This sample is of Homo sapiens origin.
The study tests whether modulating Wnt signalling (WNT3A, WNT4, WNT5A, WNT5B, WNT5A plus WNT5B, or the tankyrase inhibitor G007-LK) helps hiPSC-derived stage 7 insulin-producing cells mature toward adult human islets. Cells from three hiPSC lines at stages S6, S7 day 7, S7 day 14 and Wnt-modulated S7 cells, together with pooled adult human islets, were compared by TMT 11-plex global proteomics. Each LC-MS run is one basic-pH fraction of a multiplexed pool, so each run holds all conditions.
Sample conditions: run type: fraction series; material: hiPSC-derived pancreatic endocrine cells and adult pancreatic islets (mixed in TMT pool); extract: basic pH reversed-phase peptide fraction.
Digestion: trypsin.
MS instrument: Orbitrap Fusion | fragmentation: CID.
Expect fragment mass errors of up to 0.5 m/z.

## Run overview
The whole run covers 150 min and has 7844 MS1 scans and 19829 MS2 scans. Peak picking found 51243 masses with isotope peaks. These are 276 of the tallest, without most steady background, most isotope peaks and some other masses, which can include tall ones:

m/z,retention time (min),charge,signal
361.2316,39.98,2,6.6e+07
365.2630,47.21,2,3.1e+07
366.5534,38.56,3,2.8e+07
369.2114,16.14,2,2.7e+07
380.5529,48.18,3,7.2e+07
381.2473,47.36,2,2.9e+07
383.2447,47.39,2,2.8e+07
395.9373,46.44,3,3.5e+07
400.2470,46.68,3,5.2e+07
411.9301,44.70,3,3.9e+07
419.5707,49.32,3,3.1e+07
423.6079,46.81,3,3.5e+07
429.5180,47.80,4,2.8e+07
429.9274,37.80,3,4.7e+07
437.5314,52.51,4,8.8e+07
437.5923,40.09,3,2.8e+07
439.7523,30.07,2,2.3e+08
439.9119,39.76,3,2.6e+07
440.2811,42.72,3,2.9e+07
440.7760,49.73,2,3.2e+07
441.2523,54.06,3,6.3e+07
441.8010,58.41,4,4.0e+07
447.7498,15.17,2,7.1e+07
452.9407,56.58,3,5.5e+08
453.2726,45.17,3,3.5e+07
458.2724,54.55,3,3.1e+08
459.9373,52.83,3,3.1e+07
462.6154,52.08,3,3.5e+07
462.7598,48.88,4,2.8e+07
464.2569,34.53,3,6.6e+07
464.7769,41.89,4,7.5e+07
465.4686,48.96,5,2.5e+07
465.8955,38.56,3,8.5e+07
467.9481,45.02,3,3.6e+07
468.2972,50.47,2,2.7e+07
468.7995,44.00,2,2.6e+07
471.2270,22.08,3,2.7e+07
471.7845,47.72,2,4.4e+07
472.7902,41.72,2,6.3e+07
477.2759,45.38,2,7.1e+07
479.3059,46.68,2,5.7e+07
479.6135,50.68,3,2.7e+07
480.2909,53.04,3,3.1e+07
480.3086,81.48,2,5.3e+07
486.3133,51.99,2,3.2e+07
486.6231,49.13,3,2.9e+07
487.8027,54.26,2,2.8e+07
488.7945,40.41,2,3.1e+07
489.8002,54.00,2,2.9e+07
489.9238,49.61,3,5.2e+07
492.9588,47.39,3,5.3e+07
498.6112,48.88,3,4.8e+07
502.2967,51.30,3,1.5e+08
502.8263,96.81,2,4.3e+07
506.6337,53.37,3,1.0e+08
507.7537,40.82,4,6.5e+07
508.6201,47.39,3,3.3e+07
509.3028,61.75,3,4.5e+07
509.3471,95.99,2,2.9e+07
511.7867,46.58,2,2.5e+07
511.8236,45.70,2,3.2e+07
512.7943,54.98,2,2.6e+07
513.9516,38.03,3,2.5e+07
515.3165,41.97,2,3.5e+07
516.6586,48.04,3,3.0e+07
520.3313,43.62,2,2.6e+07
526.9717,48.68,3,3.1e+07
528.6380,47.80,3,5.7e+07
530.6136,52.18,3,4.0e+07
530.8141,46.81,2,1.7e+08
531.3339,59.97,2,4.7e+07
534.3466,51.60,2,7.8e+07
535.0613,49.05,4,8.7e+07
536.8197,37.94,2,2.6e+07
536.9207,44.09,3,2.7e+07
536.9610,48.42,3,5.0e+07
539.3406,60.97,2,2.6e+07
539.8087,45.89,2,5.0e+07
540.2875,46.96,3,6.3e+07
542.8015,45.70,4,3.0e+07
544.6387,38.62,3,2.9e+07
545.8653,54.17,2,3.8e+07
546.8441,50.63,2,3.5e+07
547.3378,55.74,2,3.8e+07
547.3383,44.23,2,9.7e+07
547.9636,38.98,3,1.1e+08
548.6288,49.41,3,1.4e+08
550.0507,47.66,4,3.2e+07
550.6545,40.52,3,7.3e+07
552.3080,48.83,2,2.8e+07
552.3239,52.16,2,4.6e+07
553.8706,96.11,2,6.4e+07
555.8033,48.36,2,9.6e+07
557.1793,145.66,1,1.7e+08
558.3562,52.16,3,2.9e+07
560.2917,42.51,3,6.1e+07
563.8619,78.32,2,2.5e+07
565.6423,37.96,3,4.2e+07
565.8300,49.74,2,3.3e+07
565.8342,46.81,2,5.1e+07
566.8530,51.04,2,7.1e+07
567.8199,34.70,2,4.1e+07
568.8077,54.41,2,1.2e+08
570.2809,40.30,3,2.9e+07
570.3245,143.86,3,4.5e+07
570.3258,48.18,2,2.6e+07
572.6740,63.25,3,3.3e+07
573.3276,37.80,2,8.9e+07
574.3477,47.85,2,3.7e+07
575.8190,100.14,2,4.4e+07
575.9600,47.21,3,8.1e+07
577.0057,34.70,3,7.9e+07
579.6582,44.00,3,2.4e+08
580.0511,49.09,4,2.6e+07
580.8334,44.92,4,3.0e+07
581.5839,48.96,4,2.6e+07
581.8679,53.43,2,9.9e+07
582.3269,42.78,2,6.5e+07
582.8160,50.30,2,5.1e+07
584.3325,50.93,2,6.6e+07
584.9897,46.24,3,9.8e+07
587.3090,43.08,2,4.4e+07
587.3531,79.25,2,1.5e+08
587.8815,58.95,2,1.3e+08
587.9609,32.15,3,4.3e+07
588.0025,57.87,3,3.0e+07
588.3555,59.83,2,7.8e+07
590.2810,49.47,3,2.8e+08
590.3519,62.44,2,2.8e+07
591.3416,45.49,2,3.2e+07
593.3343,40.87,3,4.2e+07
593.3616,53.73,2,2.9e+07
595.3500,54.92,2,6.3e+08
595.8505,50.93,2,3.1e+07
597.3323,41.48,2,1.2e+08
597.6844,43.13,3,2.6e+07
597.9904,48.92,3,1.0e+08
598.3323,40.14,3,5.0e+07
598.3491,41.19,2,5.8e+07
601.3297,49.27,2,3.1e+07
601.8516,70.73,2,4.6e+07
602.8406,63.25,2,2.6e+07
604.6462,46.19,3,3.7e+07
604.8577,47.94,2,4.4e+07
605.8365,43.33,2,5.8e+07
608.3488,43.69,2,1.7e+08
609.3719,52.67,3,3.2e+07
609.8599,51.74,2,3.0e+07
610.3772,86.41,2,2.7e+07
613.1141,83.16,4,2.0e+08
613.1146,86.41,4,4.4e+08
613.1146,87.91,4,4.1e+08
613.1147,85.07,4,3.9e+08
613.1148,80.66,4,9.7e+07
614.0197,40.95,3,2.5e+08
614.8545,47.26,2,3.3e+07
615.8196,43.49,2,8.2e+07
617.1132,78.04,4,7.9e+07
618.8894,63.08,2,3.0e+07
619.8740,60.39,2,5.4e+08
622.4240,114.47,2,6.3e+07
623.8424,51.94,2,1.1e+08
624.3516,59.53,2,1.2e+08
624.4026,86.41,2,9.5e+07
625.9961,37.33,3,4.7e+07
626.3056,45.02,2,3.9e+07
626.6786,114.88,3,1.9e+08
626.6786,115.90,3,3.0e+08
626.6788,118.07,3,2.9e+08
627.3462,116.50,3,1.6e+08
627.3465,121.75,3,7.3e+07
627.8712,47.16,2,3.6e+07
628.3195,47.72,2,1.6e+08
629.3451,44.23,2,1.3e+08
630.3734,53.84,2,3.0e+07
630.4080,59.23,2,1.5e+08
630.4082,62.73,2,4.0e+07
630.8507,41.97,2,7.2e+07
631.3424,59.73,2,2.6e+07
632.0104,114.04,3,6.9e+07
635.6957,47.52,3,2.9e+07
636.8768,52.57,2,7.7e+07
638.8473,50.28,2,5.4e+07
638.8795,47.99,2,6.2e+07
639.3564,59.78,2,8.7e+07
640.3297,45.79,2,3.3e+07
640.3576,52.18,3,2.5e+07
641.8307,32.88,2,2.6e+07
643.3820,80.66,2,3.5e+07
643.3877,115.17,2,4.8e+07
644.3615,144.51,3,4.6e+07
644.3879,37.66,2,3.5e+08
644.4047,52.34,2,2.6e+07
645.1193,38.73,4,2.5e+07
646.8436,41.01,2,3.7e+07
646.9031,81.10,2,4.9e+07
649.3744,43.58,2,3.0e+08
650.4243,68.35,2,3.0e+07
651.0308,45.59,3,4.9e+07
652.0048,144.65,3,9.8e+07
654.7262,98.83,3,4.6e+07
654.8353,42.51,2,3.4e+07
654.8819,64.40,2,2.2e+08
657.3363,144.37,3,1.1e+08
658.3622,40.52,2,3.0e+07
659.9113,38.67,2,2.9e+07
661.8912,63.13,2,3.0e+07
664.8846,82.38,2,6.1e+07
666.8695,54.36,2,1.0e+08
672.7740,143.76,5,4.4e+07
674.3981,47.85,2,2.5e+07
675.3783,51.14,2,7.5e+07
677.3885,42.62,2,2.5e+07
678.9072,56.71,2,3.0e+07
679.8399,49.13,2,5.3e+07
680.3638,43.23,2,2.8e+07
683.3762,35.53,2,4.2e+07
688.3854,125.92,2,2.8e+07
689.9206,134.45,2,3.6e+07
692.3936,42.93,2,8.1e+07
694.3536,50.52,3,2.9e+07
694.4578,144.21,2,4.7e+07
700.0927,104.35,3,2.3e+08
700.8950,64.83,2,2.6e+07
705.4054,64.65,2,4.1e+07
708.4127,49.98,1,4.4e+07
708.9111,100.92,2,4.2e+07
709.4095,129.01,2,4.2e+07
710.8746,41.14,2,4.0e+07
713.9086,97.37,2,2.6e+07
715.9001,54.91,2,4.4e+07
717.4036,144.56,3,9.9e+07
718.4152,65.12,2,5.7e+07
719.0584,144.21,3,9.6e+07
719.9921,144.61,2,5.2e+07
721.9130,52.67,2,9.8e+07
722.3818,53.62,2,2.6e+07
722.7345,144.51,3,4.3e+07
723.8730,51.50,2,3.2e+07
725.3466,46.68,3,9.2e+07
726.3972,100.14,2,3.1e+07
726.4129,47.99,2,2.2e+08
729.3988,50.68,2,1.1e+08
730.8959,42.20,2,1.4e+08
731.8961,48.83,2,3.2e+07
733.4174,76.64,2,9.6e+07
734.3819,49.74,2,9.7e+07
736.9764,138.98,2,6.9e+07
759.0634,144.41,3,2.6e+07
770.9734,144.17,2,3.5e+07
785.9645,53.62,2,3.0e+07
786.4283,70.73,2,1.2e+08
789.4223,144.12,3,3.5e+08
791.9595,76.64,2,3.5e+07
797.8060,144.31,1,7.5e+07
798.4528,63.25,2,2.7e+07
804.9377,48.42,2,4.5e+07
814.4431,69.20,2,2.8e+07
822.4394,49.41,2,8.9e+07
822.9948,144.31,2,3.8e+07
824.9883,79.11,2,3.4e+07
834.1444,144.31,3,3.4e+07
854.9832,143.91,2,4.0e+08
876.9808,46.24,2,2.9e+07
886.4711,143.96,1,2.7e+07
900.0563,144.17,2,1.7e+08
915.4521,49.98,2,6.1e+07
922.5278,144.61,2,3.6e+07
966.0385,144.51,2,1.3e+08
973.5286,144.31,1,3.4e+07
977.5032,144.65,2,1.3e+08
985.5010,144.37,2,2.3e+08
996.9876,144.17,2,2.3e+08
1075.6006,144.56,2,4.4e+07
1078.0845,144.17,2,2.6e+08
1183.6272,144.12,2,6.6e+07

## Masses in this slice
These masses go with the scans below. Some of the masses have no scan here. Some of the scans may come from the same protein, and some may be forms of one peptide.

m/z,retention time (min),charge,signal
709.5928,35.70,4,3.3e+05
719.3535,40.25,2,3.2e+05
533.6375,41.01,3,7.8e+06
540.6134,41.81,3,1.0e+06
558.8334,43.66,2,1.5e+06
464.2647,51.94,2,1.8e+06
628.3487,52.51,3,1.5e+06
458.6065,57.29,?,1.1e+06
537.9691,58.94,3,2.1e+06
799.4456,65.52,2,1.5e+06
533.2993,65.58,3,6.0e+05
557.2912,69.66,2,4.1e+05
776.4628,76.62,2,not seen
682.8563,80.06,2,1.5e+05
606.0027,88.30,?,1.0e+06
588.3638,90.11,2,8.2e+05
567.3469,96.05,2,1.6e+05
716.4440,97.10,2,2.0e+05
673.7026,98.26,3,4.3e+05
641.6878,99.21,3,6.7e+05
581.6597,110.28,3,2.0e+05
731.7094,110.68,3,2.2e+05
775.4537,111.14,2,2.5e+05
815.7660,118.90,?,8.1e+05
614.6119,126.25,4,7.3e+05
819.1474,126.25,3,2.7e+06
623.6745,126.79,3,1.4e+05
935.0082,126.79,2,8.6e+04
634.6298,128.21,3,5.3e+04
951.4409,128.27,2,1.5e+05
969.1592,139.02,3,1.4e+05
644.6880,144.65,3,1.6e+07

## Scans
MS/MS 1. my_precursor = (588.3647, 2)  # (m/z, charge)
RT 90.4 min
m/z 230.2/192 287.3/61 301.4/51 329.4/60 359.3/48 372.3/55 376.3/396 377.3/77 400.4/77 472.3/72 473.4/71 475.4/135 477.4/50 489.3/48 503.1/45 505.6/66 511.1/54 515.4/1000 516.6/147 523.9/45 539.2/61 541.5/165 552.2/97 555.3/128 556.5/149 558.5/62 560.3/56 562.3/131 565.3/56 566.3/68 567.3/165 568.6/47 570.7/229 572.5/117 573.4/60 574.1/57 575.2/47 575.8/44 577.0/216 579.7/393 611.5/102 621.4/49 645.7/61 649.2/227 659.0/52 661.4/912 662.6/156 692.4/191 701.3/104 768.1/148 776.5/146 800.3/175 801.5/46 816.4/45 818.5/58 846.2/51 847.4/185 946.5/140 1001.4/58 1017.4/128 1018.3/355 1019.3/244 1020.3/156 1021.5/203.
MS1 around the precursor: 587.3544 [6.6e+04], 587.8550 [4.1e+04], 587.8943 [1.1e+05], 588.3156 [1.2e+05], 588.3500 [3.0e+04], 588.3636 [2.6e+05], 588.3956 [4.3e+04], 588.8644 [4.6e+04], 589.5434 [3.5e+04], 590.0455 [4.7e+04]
Sequence: [TMT6plex]-GIGVM[Oxidation]PK[TMT6plex] - low; [TMT6plex]-GLGVM[Oxidation]PK[TMT6plex] - low
Protein: Coronin-2A (CORO2A, Q92828) (or a close relative)
Annotated peaks under the best match:
376.3,y1 +K[TMT6plex]
776.5,y5
287.3,b1 +[TMT6plex]-G
400.4,b2 +I
556.5,b4 +GV
800.3,b6 +M[Oxidation]P
359.3,y1-NH3
372.3,a2
579.7,p-H2O^2
377.3,y1 13C

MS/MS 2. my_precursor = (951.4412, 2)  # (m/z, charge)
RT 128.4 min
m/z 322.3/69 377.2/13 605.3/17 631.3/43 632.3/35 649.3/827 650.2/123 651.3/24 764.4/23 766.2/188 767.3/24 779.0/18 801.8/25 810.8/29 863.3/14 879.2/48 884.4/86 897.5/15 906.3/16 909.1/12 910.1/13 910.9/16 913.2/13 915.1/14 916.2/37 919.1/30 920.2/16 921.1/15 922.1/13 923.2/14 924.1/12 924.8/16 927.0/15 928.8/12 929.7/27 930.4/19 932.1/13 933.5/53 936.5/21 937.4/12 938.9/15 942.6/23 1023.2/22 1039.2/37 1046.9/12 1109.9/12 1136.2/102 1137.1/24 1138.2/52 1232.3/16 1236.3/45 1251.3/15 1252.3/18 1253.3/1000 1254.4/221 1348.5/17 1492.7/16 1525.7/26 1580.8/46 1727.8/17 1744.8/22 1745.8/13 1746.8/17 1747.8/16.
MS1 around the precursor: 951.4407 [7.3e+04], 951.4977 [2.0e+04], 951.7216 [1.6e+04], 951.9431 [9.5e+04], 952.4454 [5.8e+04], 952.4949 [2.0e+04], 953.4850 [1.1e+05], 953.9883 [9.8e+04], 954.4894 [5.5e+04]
Sequence: [TMT6plex]-FC[Carbamidomethyl]NDLC[Carbamidomethyl]VDPTEFR - high
Protein: DCN1-like protein 3 (DCUN1D3, Q8IWE4)
Annotated peaks:
322.3,y2 +FR
649.3,y5 +PTE
764.4,y6 +D
1023.2,y8 +C[Carbamidomethyl]V
1136.2,y9 +L
1525.7,y12 +C[Carbamidomethyl]ND
766.2,b4
879.2,b5 +L
1039.2,b6 +C[Carbamidomethyl]
1138.2,b7 +V
1253.3,b8 +D
631.3,y5-H2O
1236.3,b8-NH3
942.6,p-H2O^2
650.2,y5 13C
767.3,b4 13C
1137.1,y9 13C
1254.4,b8 13C

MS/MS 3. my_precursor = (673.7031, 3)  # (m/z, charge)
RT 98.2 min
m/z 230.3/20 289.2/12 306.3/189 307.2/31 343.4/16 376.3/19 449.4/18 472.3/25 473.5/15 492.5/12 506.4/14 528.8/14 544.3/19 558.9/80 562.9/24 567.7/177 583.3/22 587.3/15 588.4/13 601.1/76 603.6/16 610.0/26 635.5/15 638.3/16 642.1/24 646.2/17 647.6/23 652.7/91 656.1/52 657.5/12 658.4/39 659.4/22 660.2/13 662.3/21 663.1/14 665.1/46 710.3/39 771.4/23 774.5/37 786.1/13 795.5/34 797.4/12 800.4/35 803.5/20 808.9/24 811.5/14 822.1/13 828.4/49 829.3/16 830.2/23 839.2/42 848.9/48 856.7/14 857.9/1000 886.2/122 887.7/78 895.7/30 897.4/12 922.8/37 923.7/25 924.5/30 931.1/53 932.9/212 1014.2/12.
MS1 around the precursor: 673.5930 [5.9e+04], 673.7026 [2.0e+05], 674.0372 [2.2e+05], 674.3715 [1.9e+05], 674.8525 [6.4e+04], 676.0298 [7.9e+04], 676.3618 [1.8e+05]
Sequence: [TMT6plex]-IEEGLDQINK[TMT6plex]DMR - high
Protein: Synaptosomal-associated protein 23 (SNAP23, O00161)
Annotated peaks:
306.3,y2 +MR
567.7,y7^2
774.5,y11^2
472.3,b2 +[TMT6plex]-IE
601.1,b3 +E
658.4,b4 +G
771.4,b5 +L
886.2,b6 +D
857.9,b11^2
583.3,b3-H2O
659.4,b4 13C

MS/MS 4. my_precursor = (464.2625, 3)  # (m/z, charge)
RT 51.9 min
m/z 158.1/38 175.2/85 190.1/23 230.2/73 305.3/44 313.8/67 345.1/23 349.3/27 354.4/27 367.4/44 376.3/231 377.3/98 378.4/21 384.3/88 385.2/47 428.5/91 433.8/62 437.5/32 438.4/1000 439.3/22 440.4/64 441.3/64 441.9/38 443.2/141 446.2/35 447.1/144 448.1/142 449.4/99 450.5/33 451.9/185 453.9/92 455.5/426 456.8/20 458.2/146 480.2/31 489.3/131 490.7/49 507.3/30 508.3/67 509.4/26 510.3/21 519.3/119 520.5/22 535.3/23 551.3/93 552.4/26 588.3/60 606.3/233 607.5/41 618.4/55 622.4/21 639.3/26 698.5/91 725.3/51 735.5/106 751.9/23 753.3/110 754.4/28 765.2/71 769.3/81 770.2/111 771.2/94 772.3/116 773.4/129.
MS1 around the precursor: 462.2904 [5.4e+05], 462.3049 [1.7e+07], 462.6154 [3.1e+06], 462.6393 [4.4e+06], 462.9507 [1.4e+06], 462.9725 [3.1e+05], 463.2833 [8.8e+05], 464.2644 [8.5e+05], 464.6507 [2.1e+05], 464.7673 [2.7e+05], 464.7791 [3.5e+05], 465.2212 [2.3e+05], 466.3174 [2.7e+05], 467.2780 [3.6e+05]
Sequence: [TMT6plex]-DEGSFHLK[TMT6plex] - low
Protein: Protein O-linked-mannose beta-1,2-N-acetylglucosaminyltransferase 1 (POMGNT1, Q8WZA1), if the peptide is right
Annotated peaks:
376.3,y1 +K[TMT6plex]
489.3,y2 +L
773.4,y4 +FH
345.1,b1 +[TMT6plex]-D
618.4,b4 +EGS
765.2,b5 +F
451.9,b6^2 +H
508.3,b7^2 +L
446.2,a2
458.2,p-H2O^3

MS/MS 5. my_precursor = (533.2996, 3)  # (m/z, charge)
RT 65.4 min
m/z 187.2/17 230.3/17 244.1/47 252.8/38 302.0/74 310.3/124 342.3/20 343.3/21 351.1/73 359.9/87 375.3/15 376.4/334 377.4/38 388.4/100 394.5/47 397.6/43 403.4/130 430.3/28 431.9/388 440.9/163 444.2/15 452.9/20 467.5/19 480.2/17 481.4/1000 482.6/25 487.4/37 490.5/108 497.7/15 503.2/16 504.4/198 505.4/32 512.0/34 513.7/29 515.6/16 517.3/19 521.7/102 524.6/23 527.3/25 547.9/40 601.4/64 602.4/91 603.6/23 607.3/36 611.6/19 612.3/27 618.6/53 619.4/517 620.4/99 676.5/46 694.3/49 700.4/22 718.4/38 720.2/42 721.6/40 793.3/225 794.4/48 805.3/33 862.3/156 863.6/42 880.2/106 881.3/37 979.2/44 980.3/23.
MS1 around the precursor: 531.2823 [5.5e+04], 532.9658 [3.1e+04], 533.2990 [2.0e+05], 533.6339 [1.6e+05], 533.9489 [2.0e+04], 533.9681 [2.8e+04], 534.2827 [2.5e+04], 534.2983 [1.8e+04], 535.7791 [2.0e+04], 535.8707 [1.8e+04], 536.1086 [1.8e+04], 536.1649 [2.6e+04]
Sequence: [TMT6plex]-DVYSVSVDQK[TMT6plex] - high
Protein: Protein DPCD (DPCD, Q9BVM2)
Annotated peaks:
376.4,y1 +K[TMT6plex]
504.4,y2 +Q
619.4,y3 +D
310.3,y3^2
718.4,y4 +V
359.9,y4^2
805.3,y5 +S
403.4,y5^2
607.3,b3 +[TMT6plex]-DVY
694.3,b4 +S
793.3,b5 +V
880.2,b6 +S
440.9,b6^2
490.5,b7^2 +V
547.9,b8^2 +D
601.4,y3-H2O
700.4,y4-H2O
388.4,b5-H2O^2
862.3,b6-H2O
431.9,b6-H2O^2
481.4,b7-H2O^2
377.4,y1 13C
505.4,y2 13C
620.4,y3 13C
794.4,b5 13C
881.3,b6 13C

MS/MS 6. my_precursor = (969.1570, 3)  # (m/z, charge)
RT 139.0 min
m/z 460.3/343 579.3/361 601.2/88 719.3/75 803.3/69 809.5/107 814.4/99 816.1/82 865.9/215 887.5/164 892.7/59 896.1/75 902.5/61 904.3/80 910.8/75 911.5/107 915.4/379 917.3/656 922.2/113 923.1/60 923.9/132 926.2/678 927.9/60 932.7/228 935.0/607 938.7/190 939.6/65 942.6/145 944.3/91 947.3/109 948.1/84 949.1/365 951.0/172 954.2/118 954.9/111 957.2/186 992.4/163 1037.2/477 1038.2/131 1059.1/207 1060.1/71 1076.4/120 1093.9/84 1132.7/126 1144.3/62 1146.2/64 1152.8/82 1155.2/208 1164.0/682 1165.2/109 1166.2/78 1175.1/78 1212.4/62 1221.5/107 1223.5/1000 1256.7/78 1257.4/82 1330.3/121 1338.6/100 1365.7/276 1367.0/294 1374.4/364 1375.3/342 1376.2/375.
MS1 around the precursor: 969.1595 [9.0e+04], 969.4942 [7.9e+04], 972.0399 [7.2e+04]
Sequence: no confident match

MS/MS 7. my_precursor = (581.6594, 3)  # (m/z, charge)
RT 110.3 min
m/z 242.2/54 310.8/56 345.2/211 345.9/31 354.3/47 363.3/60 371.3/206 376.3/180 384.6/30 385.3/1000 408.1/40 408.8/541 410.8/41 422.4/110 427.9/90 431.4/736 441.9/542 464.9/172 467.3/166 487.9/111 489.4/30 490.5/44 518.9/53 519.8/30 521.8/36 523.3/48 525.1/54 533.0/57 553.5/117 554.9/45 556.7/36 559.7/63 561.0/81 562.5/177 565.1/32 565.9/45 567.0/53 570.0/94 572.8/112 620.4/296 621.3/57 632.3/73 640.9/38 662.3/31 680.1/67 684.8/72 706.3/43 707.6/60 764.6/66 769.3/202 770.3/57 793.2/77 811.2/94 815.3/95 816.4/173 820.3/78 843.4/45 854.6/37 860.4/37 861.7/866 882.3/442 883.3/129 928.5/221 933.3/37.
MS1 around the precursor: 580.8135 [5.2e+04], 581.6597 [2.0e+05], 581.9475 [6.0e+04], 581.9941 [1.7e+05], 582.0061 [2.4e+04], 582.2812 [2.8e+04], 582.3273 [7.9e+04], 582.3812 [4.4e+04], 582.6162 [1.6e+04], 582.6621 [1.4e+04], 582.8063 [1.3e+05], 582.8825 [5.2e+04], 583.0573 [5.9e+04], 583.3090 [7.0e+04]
Sequence: no confident match

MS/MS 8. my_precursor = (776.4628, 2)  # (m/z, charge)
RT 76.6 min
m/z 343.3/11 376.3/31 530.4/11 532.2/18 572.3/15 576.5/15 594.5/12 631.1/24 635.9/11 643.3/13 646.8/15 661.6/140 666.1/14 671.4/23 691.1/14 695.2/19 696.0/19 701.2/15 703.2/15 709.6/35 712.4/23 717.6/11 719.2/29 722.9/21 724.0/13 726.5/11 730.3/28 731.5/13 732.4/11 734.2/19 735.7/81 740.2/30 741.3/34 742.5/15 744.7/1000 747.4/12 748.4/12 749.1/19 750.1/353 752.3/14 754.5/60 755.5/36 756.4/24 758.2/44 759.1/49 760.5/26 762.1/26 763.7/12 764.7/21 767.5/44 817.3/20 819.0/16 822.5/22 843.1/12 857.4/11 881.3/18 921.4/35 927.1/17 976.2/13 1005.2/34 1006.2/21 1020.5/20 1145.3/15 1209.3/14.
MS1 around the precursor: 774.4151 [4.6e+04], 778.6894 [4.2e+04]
Sequence: [TMT6plex]-ITQVSM[Oxidation]ASLK[TMT6plex] - fairly high
Protein: Exocyst complex component 2 (EXOC2, Q96KP1)
Annotated peaks:
376.3,y1 +K[TMT6plex]
671.4,b4
741.3,b5-NH3
767.5,p-H2O^2
742.5,b5-NH3 13C

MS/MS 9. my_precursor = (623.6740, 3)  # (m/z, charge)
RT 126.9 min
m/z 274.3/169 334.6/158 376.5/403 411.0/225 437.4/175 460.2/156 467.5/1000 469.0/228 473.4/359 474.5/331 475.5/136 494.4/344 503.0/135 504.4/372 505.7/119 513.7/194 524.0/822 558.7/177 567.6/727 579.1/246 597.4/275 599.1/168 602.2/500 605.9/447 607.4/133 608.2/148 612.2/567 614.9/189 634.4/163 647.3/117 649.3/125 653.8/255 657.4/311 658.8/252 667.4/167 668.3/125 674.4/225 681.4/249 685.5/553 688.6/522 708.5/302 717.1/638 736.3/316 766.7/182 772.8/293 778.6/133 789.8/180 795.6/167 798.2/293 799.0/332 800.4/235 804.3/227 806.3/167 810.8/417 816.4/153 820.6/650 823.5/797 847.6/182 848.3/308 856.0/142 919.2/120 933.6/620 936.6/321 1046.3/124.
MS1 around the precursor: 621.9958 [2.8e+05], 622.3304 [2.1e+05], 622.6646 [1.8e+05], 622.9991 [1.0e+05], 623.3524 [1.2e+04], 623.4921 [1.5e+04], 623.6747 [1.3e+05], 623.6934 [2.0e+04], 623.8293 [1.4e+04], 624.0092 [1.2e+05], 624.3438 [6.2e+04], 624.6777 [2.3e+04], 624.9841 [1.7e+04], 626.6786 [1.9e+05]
Sequence: [TMT6plex]-QGIEYILSNQGYVR - high
Protein: Inverted formin-2 (INF2, Q27J81)
Annotated peaks:
274.3,y2 +VR
437.4,y3 +Y
494.4,y4 +G
736.3,y6 +NQ
823.5,y7 +S
936.6,y8 +L
469.0,y8^2
657.4,b4
820.6,b5 +Y
933.6,b6 +I
524.0,b7^2 +L
567.6,b8^2 +S
688.6,b10^2 +NQ
717.1,b11^2 +G
848.3,b13^2 +YV

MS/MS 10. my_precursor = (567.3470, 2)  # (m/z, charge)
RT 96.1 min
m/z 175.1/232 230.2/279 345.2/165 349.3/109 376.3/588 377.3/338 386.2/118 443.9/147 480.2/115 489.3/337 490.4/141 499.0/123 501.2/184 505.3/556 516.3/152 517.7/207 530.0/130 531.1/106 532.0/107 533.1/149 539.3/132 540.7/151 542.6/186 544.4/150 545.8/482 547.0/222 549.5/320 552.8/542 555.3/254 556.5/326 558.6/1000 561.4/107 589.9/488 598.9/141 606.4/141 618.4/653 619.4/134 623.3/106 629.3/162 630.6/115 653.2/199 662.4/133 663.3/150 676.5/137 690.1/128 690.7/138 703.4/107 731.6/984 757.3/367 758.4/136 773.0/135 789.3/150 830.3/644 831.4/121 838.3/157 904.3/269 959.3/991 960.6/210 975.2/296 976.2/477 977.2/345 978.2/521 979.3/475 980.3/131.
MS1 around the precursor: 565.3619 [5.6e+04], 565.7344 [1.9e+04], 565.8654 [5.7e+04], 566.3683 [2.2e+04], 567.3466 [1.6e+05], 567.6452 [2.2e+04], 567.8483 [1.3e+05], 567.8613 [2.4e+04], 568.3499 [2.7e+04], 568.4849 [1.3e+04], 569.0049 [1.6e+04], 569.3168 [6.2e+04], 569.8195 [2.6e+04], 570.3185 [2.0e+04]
Sequence: [TMT6plex]-FQLIVER - high
Protein: CST complex subunit CTC1 (CTC1, Q2NKJ3)
Annotated peaks:
175.1,y1 +R
516.3,y4 +IVE
629.3,y5 +L
757.3,y6 +Q
505.3,b2 +[TMT6plex]-FQ
618.4,b3 +L
731.6,b4 +I
830.3,b5 +V
386.2,y3-NH3
349.3,a1
558.6,p-H2O^2
619.4,b3 13C
758.4,y6 13C
831.4,b5 13C

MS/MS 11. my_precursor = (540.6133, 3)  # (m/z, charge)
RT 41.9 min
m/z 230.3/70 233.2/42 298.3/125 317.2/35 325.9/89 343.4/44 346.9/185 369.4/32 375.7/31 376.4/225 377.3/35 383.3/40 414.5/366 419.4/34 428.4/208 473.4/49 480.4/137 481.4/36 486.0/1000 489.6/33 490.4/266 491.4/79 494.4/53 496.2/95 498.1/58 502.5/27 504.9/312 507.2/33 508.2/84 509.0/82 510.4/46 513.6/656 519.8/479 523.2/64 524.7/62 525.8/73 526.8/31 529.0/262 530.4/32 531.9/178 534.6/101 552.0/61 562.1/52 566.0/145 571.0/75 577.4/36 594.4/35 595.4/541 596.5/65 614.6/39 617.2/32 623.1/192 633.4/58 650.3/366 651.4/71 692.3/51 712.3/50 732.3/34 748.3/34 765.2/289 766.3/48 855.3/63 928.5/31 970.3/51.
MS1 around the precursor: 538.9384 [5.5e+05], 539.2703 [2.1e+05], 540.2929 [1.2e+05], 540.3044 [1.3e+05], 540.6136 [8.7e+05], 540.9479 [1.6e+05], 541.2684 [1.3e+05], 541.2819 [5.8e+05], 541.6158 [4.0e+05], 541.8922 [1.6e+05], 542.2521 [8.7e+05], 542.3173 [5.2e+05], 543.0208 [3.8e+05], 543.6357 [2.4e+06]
Sequence: [TMT6plex]-IHDPYDC[Carbamidomethyl]NK[TMT6plex] - high
Protein: Mitotic checkpoint serine/threonine-protein kinase BUB1 beta (BUB1B, O60566)
Annotated peaks:
376.4,y1 +K[TMT6plex]
490.4,y2 +N
650.3,y3 +C[Carbamidomethyl]
325.9,y3^2
383.3,y4^2 +D
928.5,y5 +Y
513.6,y6^2 +P
571.0,y7^2 +D
343.4,b1 +[TMT6plex]-I
480.4,b2 +H
595.4,b3 +D
298.3,b3^2
346.9,b4^2 +P
428.4,b5^2 +Y
486.0,b6^2 +D
566.0,b7^2 +C[Carbamidomethyl]
623.1,b8^2 +N
633.4,y3-NH3
577.4,b3-H2O
534.6,p-H2O^3
377.3,y1 13C
481.4,b2 13C
491.4,y2 13C
596.5,b3 13C
651.4,y3 13C

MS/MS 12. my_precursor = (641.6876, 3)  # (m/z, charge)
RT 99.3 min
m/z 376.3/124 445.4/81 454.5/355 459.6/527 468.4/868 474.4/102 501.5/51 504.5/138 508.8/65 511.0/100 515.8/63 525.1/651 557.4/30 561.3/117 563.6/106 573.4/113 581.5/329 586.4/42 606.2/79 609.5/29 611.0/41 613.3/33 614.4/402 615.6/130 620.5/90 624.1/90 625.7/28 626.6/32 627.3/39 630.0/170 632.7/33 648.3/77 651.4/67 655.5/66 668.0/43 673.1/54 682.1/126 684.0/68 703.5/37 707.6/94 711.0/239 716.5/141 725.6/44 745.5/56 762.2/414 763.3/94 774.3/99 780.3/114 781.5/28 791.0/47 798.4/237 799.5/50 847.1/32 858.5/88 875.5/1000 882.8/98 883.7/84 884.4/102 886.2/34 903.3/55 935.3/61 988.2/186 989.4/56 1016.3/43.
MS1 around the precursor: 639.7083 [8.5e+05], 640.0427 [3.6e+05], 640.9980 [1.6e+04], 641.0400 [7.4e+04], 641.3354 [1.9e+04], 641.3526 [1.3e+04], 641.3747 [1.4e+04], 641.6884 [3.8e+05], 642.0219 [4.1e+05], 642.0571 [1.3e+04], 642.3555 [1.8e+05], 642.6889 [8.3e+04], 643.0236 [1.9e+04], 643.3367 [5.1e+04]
Sequence: [TMT6plex]-LTGIPSHILNSSPSDR - high
Protein: Death domain-containing protein CRADD (CRADD, P78560)
Annotated peaks:
474.4,y4
561.3,y5 +S
648.3,y6 +S
762.2,y7 +N
563.6,y10^2 +HIL
655.5,y12^2 +PS
791.0,y15^2 +TGI
501.5,b3 +[TMT6plex]-LTG
614.4,b4 +I
798.4,b6 +PS
468.4,b7^2 +H
525.1,b8^2 +I
581.5,b9^2 +L
682.1,b11^2 +NS
725.6,b12^2 +S
774.3,b13^2 +P
716.5,b12-H2O^2
763.3,y7 13C
799.5,b6 13C

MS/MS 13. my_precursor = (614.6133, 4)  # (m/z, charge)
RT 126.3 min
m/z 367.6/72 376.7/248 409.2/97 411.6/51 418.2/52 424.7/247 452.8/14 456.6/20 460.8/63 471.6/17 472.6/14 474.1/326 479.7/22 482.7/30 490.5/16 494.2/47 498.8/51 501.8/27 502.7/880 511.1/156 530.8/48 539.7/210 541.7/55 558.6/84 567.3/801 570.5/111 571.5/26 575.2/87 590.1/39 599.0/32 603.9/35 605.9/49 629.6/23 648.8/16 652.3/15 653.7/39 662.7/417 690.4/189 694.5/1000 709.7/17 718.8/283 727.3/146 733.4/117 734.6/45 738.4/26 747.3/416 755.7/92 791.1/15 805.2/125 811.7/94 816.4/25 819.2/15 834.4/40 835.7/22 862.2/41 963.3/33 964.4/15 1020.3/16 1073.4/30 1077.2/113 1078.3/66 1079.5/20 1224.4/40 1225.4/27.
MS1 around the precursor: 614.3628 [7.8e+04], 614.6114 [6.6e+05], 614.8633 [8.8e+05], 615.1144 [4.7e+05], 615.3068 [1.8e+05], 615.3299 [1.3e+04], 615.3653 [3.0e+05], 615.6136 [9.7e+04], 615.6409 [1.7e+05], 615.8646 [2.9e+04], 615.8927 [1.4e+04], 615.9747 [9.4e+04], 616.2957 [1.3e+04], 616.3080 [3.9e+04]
Sequence: [TMT6plex]-LGAVYTEGGFVEGVNK[TMT6plex]K[TMT6plex] - fairly high
Protein: Bile salt-activated lipase (CEL, P19835)
Annotated peaks:
424.7,y3^2 +NK[TMT6plex]K[TMT6plex]
474.1,y4^2 +V
502.7,y5^2 +G
567.3,y6^2 +E
690.4,y8^2 +FV
718.8,y9^2 +G
747.3,y10^2 +G
811.7,y11^2 +E
575.2,y12^3 +T
570.5,b4
834.4,b6 +YT
963.3,b7 +E
511.1,b8^2 +G
539.7,b9^2 +G
727.3,b12^2 +FVE
755.7,b13^2 +G
805.2,b14^2 +V
816.4,b6-H2O
501.8,b8-H2O^2
603.9,b10-H2O^2
662.7,b11^2 or y14^3
733.4,y2 or b5
571.5,b4 13C
964.4,b7 13C

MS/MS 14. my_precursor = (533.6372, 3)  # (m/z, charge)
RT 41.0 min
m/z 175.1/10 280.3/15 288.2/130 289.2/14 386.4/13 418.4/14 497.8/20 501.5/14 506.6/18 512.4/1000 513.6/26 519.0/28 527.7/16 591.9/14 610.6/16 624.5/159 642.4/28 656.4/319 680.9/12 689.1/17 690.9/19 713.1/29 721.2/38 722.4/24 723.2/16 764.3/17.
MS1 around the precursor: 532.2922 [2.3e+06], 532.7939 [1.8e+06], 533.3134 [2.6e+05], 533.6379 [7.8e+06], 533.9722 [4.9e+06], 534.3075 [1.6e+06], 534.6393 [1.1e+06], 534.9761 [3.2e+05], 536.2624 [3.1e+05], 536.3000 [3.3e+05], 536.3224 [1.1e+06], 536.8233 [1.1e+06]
Sequence: [TMT6plex]-K[TMT6plex]M[Oxidation]TPSYEIR - high
Protein: ATP-dependent RNA helicase A (DHX9, Q08211)
Annotated peaks:
288.2,y2 +IR
656.4,b7^2
713.1,b8^2 +I

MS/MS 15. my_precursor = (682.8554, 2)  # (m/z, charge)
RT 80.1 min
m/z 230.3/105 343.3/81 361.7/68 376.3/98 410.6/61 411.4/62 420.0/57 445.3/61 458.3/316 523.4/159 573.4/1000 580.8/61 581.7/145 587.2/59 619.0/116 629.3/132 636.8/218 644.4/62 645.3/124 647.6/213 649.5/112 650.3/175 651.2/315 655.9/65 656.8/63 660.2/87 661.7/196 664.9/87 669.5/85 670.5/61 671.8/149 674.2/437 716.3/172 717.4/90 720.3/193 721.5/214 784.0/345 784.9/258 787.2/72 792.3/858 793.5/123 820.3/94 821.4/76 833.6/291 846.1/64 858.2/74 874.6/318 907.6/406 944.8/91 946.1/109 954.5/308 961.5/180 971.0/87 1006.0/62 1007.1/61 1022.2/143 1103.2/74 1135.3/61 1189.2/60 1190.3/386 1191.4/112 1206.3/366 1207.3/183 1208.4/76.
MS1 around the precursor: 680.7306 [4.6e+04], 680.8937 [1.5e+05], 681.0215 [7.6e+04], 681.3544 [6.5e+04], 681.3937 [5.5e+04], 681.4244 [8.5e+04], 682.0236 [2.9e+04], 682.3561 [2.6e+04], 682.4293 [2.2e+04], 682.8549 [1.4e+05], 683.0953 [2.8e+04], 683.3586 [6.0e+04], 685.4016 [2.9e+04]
Sequence: [TMT6plex]-LDDFIQNDR - high
Protein: ATP-dependent RNA helicase A (DHX9, Q08211)
Annotated peaks:
645.3,y5
792.3,y6 +F
907.6,y7 +D
343.3,b1 +[TMT6plex]-L
458.3,b2 +D
573.4,b3 +D
720.3,b4 +F
833.6,b5 +I
961.5,b6 +Q
445.3,y7-H2O^2
674.2,p-H2O^2
793.5,y6 13C

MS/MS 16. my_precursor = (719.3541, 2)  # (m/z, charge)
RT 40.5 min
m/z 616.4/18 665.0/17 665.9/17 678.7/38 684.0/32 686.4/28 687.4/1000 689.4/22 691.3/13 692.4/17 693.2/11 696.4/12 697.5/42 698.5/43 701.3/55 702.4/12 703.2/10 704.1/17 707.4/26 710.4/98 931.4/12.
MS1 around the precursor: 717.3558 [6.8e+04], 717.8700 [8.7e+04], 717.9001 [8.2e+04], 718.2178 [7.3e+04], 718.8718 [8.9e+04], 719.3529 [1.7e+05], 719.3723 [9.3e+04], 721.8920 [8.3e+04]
Sequence: [TMT6plex]-SEAVWENM[Oxidation]AR - low
Protein: Intraflagellar transport protein 140 homolog (IFT140, Q96RY7), if the peptide is right
Annotated peaks:
710.4,p-H2O^2

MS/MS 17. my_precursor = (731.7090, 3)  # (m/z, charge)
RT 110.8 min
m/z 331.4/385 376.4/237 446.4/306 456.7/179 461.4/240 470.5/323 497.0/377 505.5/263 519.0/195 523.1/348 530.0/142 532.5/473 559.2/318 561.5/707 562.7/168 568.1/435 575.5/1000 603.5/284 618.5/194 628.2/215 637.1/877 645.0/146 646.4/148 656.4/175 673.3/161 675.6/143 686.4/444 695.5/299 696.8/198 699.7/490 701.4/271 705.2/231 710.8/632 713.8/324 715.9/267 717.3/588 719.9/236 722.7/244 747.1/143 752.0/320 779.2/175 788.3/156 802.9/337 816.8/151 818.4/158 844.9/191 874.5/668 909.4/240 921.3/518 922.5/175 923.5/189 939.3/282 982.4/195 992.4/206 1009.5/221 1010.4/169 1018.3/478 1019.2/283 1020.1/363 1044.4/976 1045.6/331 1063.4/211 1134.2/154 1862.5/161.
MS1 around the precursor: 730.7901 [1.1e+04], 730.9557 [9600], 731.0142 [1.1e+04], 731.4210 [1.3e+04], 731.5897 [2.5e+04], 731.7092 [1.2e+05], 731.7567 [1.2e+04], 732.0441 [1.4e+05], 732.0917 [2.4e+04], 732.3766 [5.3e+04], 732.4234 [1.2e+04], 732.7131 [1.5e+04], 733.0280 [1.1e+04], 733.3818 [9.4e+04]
Sequence: [TMT6plex]-TDLSC[Carbamidomethyl]DAAAATTILGGDRR - high
Protein: NAC-alpha domain-containing protein 1 (NACAD, O15069)
Annotated peaks:
673.3,y6
637.1,y13^2
646.4,b4
921.3,b6 +C[Carbamidomethyl]D
461.4,b6^2
992.4,b7 +A
497.0,b7^2
1063.4,b8 +A
532.5,b8^2
568.1,b9^2 +A
603.5,b10^2 +A
656.4,y6-NH3
645.0,b11-H2O^2
695.5,b12-H2O^2
752.0,b13-H2O^2
618.5,a4
331.4,y2 or b1
446.4,y3 or b2
559.2,b9-H2O^2 or b3
874.5,y17^2 or b16^2
922.5,b6 13C

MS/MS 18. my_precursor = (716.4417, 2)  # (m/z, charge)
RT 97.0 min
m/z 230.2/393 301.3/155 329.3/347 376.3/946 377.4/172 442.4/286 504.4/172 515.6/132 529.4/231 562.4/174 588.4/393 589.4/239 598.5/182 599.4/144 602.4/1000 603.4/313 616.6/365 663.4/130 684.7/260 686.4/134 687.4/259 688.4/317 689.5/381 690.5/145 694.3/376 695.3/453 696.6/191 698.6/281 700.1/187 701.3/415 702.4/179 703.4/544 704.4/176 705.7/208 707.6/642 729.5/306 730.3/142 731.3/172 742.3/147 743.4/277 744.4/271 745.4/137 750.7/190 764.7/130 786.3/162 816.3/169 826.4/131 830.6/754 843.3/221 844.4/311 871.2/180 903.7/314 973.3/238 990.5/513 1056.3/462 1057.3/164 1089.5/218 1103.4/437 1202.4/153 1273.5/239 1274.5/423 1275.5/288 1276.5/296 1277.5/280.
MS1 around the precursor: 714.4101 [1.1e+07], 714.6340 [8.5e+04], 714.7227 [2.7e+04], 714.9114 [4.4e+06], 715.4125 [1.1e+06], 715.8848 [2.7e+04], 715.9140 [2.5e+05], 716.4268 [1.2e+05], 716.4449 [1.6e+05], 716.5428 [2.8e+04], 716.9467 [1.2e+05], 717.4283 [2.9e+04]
Sequence: [TMT6plex]-VLSSLTPEK[TMT6plex] - high
Protein: Protein arginine N-methyltransferase 9 (PRMT9, Q6P2P2)
Annotated peaks:
376.3,y1 +K[TMT6plex]
602.4,y3 +PE
703.4,y4 +T
816.3,y5 +L
903.7,y6 +S
990.5,y7 +S
1103.4,y8 +L
329.3,b1 +[TMT6plex]-V
442.4,b2 +L
529.4,b3 +S
616.6,b4 +S
729.5,b5 +L
830.6,b6 +T
686.4,y4-NH3
598.5,b4-H2O
301.3,a1
707.6,p-H2O^2
377.4,y1 13C
603.4,y3 13C
704.4,y4 13C
730.3,b5 13C

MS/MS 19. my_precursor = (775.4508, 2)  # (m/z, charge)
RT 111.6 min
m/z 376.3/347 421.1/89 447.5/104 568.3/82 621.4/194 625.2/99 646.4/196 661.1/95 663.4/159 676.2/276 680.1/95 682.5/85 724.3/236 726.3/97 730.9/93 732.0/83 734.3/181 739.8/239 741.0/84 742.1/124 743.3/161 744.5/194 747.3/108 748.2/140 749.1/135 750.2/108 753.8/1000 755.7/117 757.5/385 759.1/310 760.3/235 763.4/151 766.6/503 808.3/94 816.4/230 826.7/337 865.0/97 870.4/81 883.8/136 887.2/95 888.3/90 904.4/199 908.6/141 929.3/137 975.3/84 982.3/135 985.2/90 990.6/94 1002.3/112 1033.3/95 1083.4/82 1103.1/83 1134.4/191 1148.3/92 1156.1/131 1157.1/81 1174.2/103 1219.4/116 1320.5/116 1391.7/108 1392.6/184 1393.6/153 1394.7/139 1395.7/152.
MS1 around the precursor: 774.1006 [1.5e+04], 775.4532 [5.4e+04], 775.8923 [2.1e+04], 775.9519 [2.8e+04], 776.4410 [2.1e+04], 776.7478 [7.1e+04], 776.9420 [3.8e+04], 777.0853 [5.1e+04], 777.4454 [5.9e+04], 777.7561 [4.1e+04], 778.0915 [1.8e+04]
Sequence: [TMT6plex]-TAGTTVQNILFR - medium
Protein: Galactose-3-O-sulfotransferase 3 (GAL3ST3, Q96A11), if the peptide is right
Annotated peaks:
990.6,y8
870.4,b7-H2O
766.6,p-H2O^2

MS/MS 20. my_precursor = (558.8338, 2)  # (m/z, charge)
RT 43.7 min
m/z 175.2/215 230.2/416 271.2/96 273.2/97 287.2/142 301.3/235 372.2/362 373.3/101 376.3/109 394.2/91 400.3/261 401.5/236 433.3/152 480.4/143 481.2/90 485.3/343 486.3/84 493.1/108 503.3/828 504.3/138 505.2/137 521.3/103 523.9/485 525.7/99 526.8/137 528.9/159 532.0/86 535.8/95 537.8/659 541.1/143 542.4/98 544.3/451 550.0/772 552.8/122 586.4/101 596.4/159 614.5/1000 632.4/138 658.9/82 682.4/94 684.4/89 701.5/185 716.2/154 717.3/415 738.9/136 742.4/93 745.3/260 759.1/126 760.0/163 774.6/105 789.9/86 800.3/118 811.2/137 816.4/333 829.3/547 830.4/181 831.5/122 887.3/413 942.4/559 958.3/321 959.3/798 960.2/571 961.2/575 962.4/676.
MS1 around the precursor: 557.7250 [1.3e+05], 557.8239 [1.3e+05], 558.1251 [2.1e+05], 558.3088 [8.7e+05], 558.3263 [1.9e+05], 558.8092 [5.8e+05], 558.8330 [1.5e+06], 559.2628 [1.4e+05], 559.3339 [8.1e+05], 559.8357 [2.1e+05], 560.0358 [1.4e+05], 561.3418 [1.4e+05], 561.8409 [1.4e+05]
Sequence: [TMT6plex]-AALESQLR - high
Protein: Citron Rho-interacting kinase (CIT, O14578)
Annotated peaks:
175.2,y1 +R
503.3,y4 +SQL
632.4,y5 +E
745.3,y6 +L
816.4,y7 +A
301.3,b1 +[TMT6plex]-A
372.2,b2 +A
485.3,b3 +L
614.5,b4 +E
701.5,b5 +S
829.3,b6 +Q
942.4,b7 +L
271.2,y2-NH3
596.4,b4-H2O
273.2,a1
550.0,p-H2O^2
373.3,b2 13C
486.3,b3 13C
504.3,y4 13C
830.4,b6 13C

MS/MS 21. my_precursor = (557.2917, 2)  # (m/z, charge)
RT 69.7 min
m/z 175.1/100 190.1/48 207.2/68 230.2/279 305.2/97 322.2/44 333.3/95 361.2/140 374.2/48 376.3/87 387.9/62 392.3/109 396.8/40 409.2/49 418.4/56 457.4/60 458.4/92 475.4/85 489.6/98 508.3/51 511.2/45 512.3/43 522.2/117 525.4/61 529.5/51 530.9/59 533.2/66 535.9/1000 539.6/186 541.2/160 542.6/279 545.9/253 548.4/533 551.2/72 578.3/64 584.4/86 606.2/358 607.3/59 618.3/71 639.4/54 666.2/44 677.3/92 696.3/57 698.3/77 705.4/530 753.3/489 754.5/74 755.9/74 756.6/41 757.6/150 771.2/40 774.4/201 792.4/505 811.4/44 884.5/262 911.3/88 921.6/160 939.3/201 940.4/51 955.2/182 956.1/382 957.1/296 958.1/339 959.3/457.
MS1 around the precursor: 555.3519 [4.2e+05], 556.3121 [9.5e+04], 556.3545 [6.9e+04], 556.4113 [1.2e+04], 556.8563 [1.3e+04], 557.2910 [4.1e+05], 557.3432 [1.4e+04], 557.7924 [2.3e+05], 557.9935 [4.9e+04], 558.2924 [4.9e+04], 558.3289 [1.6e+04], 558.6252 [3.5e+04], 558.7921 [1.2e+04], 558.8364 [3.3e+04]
Sequence: [TMT6plex]-MGGMVSFR - high
Protein: Acetyl-CoA carboxylase 1 (ACACA, Q13085)
Annotated peaks:
175.1,y1 +R
322.2,y2 +F
409.2,y3 +S
508.3,y4 +V
639.4,y5 +M
696.3,y6 +G
753.3,y7 +G
361.2,b1 +[TMT6plex]-M
418.4,b2 +G
475.4,b3 +G
606.2,b4 +M
705.4,b5 +V
792.4,b6 +S
305.2,y2-NH3
457.4,b3-H2O
774.4,b6-H2O
333.3,a1
578.3,a4
548.4,p-H2O^2
607.3,b4 13C
754.5,y7 13C

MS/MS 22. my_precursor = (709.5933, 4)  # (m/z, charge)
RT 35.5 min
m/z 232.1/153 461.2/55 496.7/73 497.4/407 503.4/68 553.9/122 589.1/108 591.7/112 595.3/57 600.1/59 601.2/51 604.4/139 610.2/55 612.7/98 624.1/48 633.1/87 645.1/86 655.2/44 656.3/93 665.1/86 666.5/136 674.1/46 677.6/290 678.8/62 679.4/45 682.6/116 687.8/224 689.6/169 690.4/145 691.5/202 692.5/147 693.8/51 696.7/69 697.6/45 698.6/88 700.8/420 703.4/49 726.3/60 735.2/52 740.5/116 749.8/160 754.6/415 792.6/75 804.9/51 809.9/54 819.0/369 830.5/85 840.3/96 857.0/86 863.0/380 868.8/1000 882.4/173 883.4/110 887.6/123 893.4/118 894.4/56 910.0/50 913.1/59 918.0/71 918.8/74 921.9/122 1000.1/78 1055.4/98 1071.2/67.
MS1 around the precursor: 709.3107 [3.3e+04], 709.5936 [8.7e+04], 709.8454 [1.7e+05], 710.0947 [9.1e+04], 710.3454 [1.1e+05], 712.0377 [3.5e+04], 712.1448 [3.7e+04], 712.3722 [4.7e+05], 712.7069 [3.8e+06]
Sequence: [TMT6plex]-K[TMT6plex]QYDLTGNEEQAC[Carbamidomethyl]NHQNN[Deamidated]GR - fairly high; [TMT6plex]-K[TMT6plex]QYDLTGNEEQAC[Carbamidomethyl]NHQN[Deamidated]NGR - very low
Protein: DnaJ homolog subfamily B member 14 (DNAJB14, Q8TBM8)
Annotated peaks under the best match:
232.1,y2 +GR
461.2,y4 +NN[Deamidated]
589.1,y5 +Q
726.3,y6 +H
840.3,y7 +N
665.1,y11^2
921.9,y16^2
497.4,b4^2
553.9,b5^2 +L
604.4,b6^2 +T
633.1,b7^2 +G
754.6,b9^2 +NE
819.0,b10^2 +E
918.8,b12^2 +QA
1055.4,b14^2 +C[Carbamidomethyl]N
830.5,b17^3 +HQN
868.8,b18^3 +N[Deamidated]
809.9,b10-H2O^2

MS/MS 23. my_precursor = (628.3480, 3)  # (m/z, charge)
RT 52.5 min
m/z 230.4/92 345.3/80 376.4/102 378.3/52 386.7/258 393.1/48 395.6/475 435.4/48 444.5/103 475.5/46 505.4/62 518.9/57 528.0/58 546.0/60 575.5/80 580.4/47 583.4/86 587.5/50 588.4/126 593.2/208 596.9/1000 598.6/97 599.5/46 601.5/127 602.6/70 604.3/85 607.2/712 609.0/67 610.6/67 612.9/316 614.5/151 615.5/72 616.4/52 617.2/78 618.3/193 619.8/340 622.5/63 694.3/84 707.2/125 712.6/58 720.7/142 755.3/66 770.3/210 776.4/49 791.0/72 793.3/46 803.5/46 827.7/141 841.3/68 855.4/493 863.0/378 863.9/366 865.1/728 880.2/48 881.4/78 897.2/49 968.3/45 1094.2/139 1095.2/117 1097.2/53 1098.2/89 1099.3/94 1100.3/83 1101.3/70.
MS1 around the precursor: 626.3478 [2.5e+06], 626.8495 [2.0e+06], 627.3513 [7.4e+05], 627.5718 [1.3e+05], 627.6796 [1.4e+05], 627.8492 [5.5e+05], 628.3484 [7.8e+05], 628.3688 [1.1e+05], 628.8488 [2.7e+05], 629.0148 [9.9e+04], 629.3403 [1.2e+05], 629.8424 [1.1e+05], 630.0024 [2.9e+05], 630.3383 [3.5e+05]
Compared with scan 5, the neutral mass is about 285.15 Da heavier. Shared peaks include scan 5's b3, b4, b5 and b6. Shifted by that mass, divided by the ion's charge: that scan's y5^2 to 546.0 (y7^2 here).
Sequence: [TMT6plex]-DVYSVSVDQK[TMT6plex]ER - fairly high
Protein: Protein DPCD (DPCD, Q9BVM2)
Annotated peaks:
395.6,y4^2
546.0,y7^2 +SVD
720.7,y10^2 +YSV
770.3,y11^2 +V
345.3,b1 +[TMT6plex]-D
607.2,b3 +VY
694.3,b4 +S
793.3,b5 +V
880.2,b6 +S
1094.2,b8 +VD
855.4,b11^2 +QK[TMT6plex]E
1095.2,b8 13C

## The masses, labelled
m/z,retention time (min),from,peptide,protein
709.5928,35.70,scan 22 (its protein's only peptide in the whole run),[TMT6plex]-K[TMT6plex]QYDLTGNEEQAC[Carbamidomethyl]NHQNN[Deamidated]GR (site uncertain),DNAJB14 (rests on one peptide)
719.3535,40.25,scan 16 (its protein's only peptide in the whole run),[TMT6plex]-SEAVWENM[Oxidation]AR (uncertain),"IFT140, if the peptide is right (rests on one peptide)"
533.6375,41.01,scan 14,[TMT6plex]-K[TMT6plex]M[Oxidation]TPSYEIR,DHX9
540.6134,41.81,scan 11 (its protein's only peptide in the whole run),[TMT6plex]-IHDPYDC[Carbamidomethyl]NK[TMT6plex],BUB1B (rests on one peptide)
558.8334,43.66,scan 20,[TMT6plex]-AALESQLR,CIT
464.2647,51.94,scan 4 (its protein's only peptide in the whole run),[TMT6plex]-DEGSFHLK[TMT6plex] (uncertain),"POMGNT1, if the peptide is right (rests on one peptide)"
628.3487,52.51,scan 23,[TMT6plex]-DVYSVSVDQK[TMT6plex]ER,DPCD
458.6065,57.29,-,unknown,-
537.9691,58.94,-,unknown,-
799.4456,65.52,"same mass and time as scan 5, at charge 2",[TMT6plex]-DVYSVSVDQK[TMT6plex],DPCD
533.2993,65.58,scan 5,[TMT6plex]-DVYSVSVDQK[TMT6plex],DPCD
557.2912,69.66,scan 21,[TMT6plex]-MGGMVSFR,ACACA
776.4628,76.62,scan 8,[TMT6plex]-ITQVSM[Oxidation]ASLK[TMT6plex],EXOC2
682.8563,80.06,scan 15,[TMT6plex]-LDDFIQNDR,DHX9
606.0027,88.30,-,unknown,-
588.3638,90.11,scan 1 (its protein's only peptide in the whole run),[TMT6plex]-GIGVM[Oxidation]PK[TMT6plex] (I or L uncertain),CORO2A (or a close relative) (rests on one peptide)
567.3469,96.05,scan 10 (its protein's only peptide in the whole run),[TMT6plex]-FQLIVER,CTC1 (rests on one peptide)
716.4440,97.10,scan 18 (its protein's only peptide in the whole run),[TMT6plex]-VLSSLTPEK[TMT6plex],PRMT9 (rests on one peptide)
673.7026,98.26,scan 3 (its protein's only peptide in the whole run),[TMT6plex]-IEEGLDQINK[TMT6plex]DMR,SNAP23 (rests on one peptide)
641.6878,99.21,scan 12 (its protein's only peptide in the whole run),[TMT6plex]-LTGIPSHILNSSPSDR,CRADD (rests on one peptide)
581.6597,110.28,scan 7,unknown,-
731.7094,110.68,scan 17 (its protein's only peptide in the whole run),[TMT6plex]-TDLSC[Carbamidomethyl]DAAAATTILGGDRR,NACAD (rests on one peptide)
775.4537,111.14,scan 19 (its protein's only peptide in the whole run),[TMT6plex]-TAGTTVQNILFR (uncertain),"GAL3ST3, if the peptide is right (rests on one peptide)"
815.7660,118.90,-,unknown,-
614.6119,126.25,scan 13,[TMT6plex]-LGAVYTEGGFVEGVNK[TMT6plex]K[TMT6plex],CEL
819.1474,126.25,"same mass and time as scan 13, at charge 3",[TMT6plex]-LGAVYTEGGFVEGVNK[TMT6plex]K[TMT6plex],CEL
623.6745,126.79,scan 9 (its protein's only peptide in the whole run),[TMT6plex]-QGIEYILSNQGYVR,INF2 (rests on one peptide)
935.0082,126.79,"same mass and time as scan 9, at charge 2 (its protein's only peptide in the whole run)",[TMT6plex]-QGIEYILSNQGYVR,INF2 (rests on one peptide)
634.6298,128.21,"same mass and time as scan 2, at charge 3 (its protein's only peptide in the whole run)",[TMT6plex]-FC[Carbamidomethyl]NDLC[Carbamidomethyl]VDPTEFR,DCUN1D3 (rests on one peptide)
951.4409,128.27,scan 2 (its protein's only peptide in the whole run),[TMT6plex]-FC[Carbamidomethyl]NDLC[Carbamidomethyl]VDPTEFR,DCUN1D3 (rests on one peptide)
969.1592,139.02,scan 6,unknown,-
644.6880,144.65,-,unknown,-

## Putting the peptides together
- Scans 5 and 23: 2 peptides of Protein DPCD (DPCD, Q9BVM2). These scans cover residues 114-125 of its 203 residues.
- Scans 14 and 15: 2 peptides of ATP-dependent RNA helicase A (DHX9, Q08211). These scans cover residues 16-24 and 426-434 of its 1270 residues.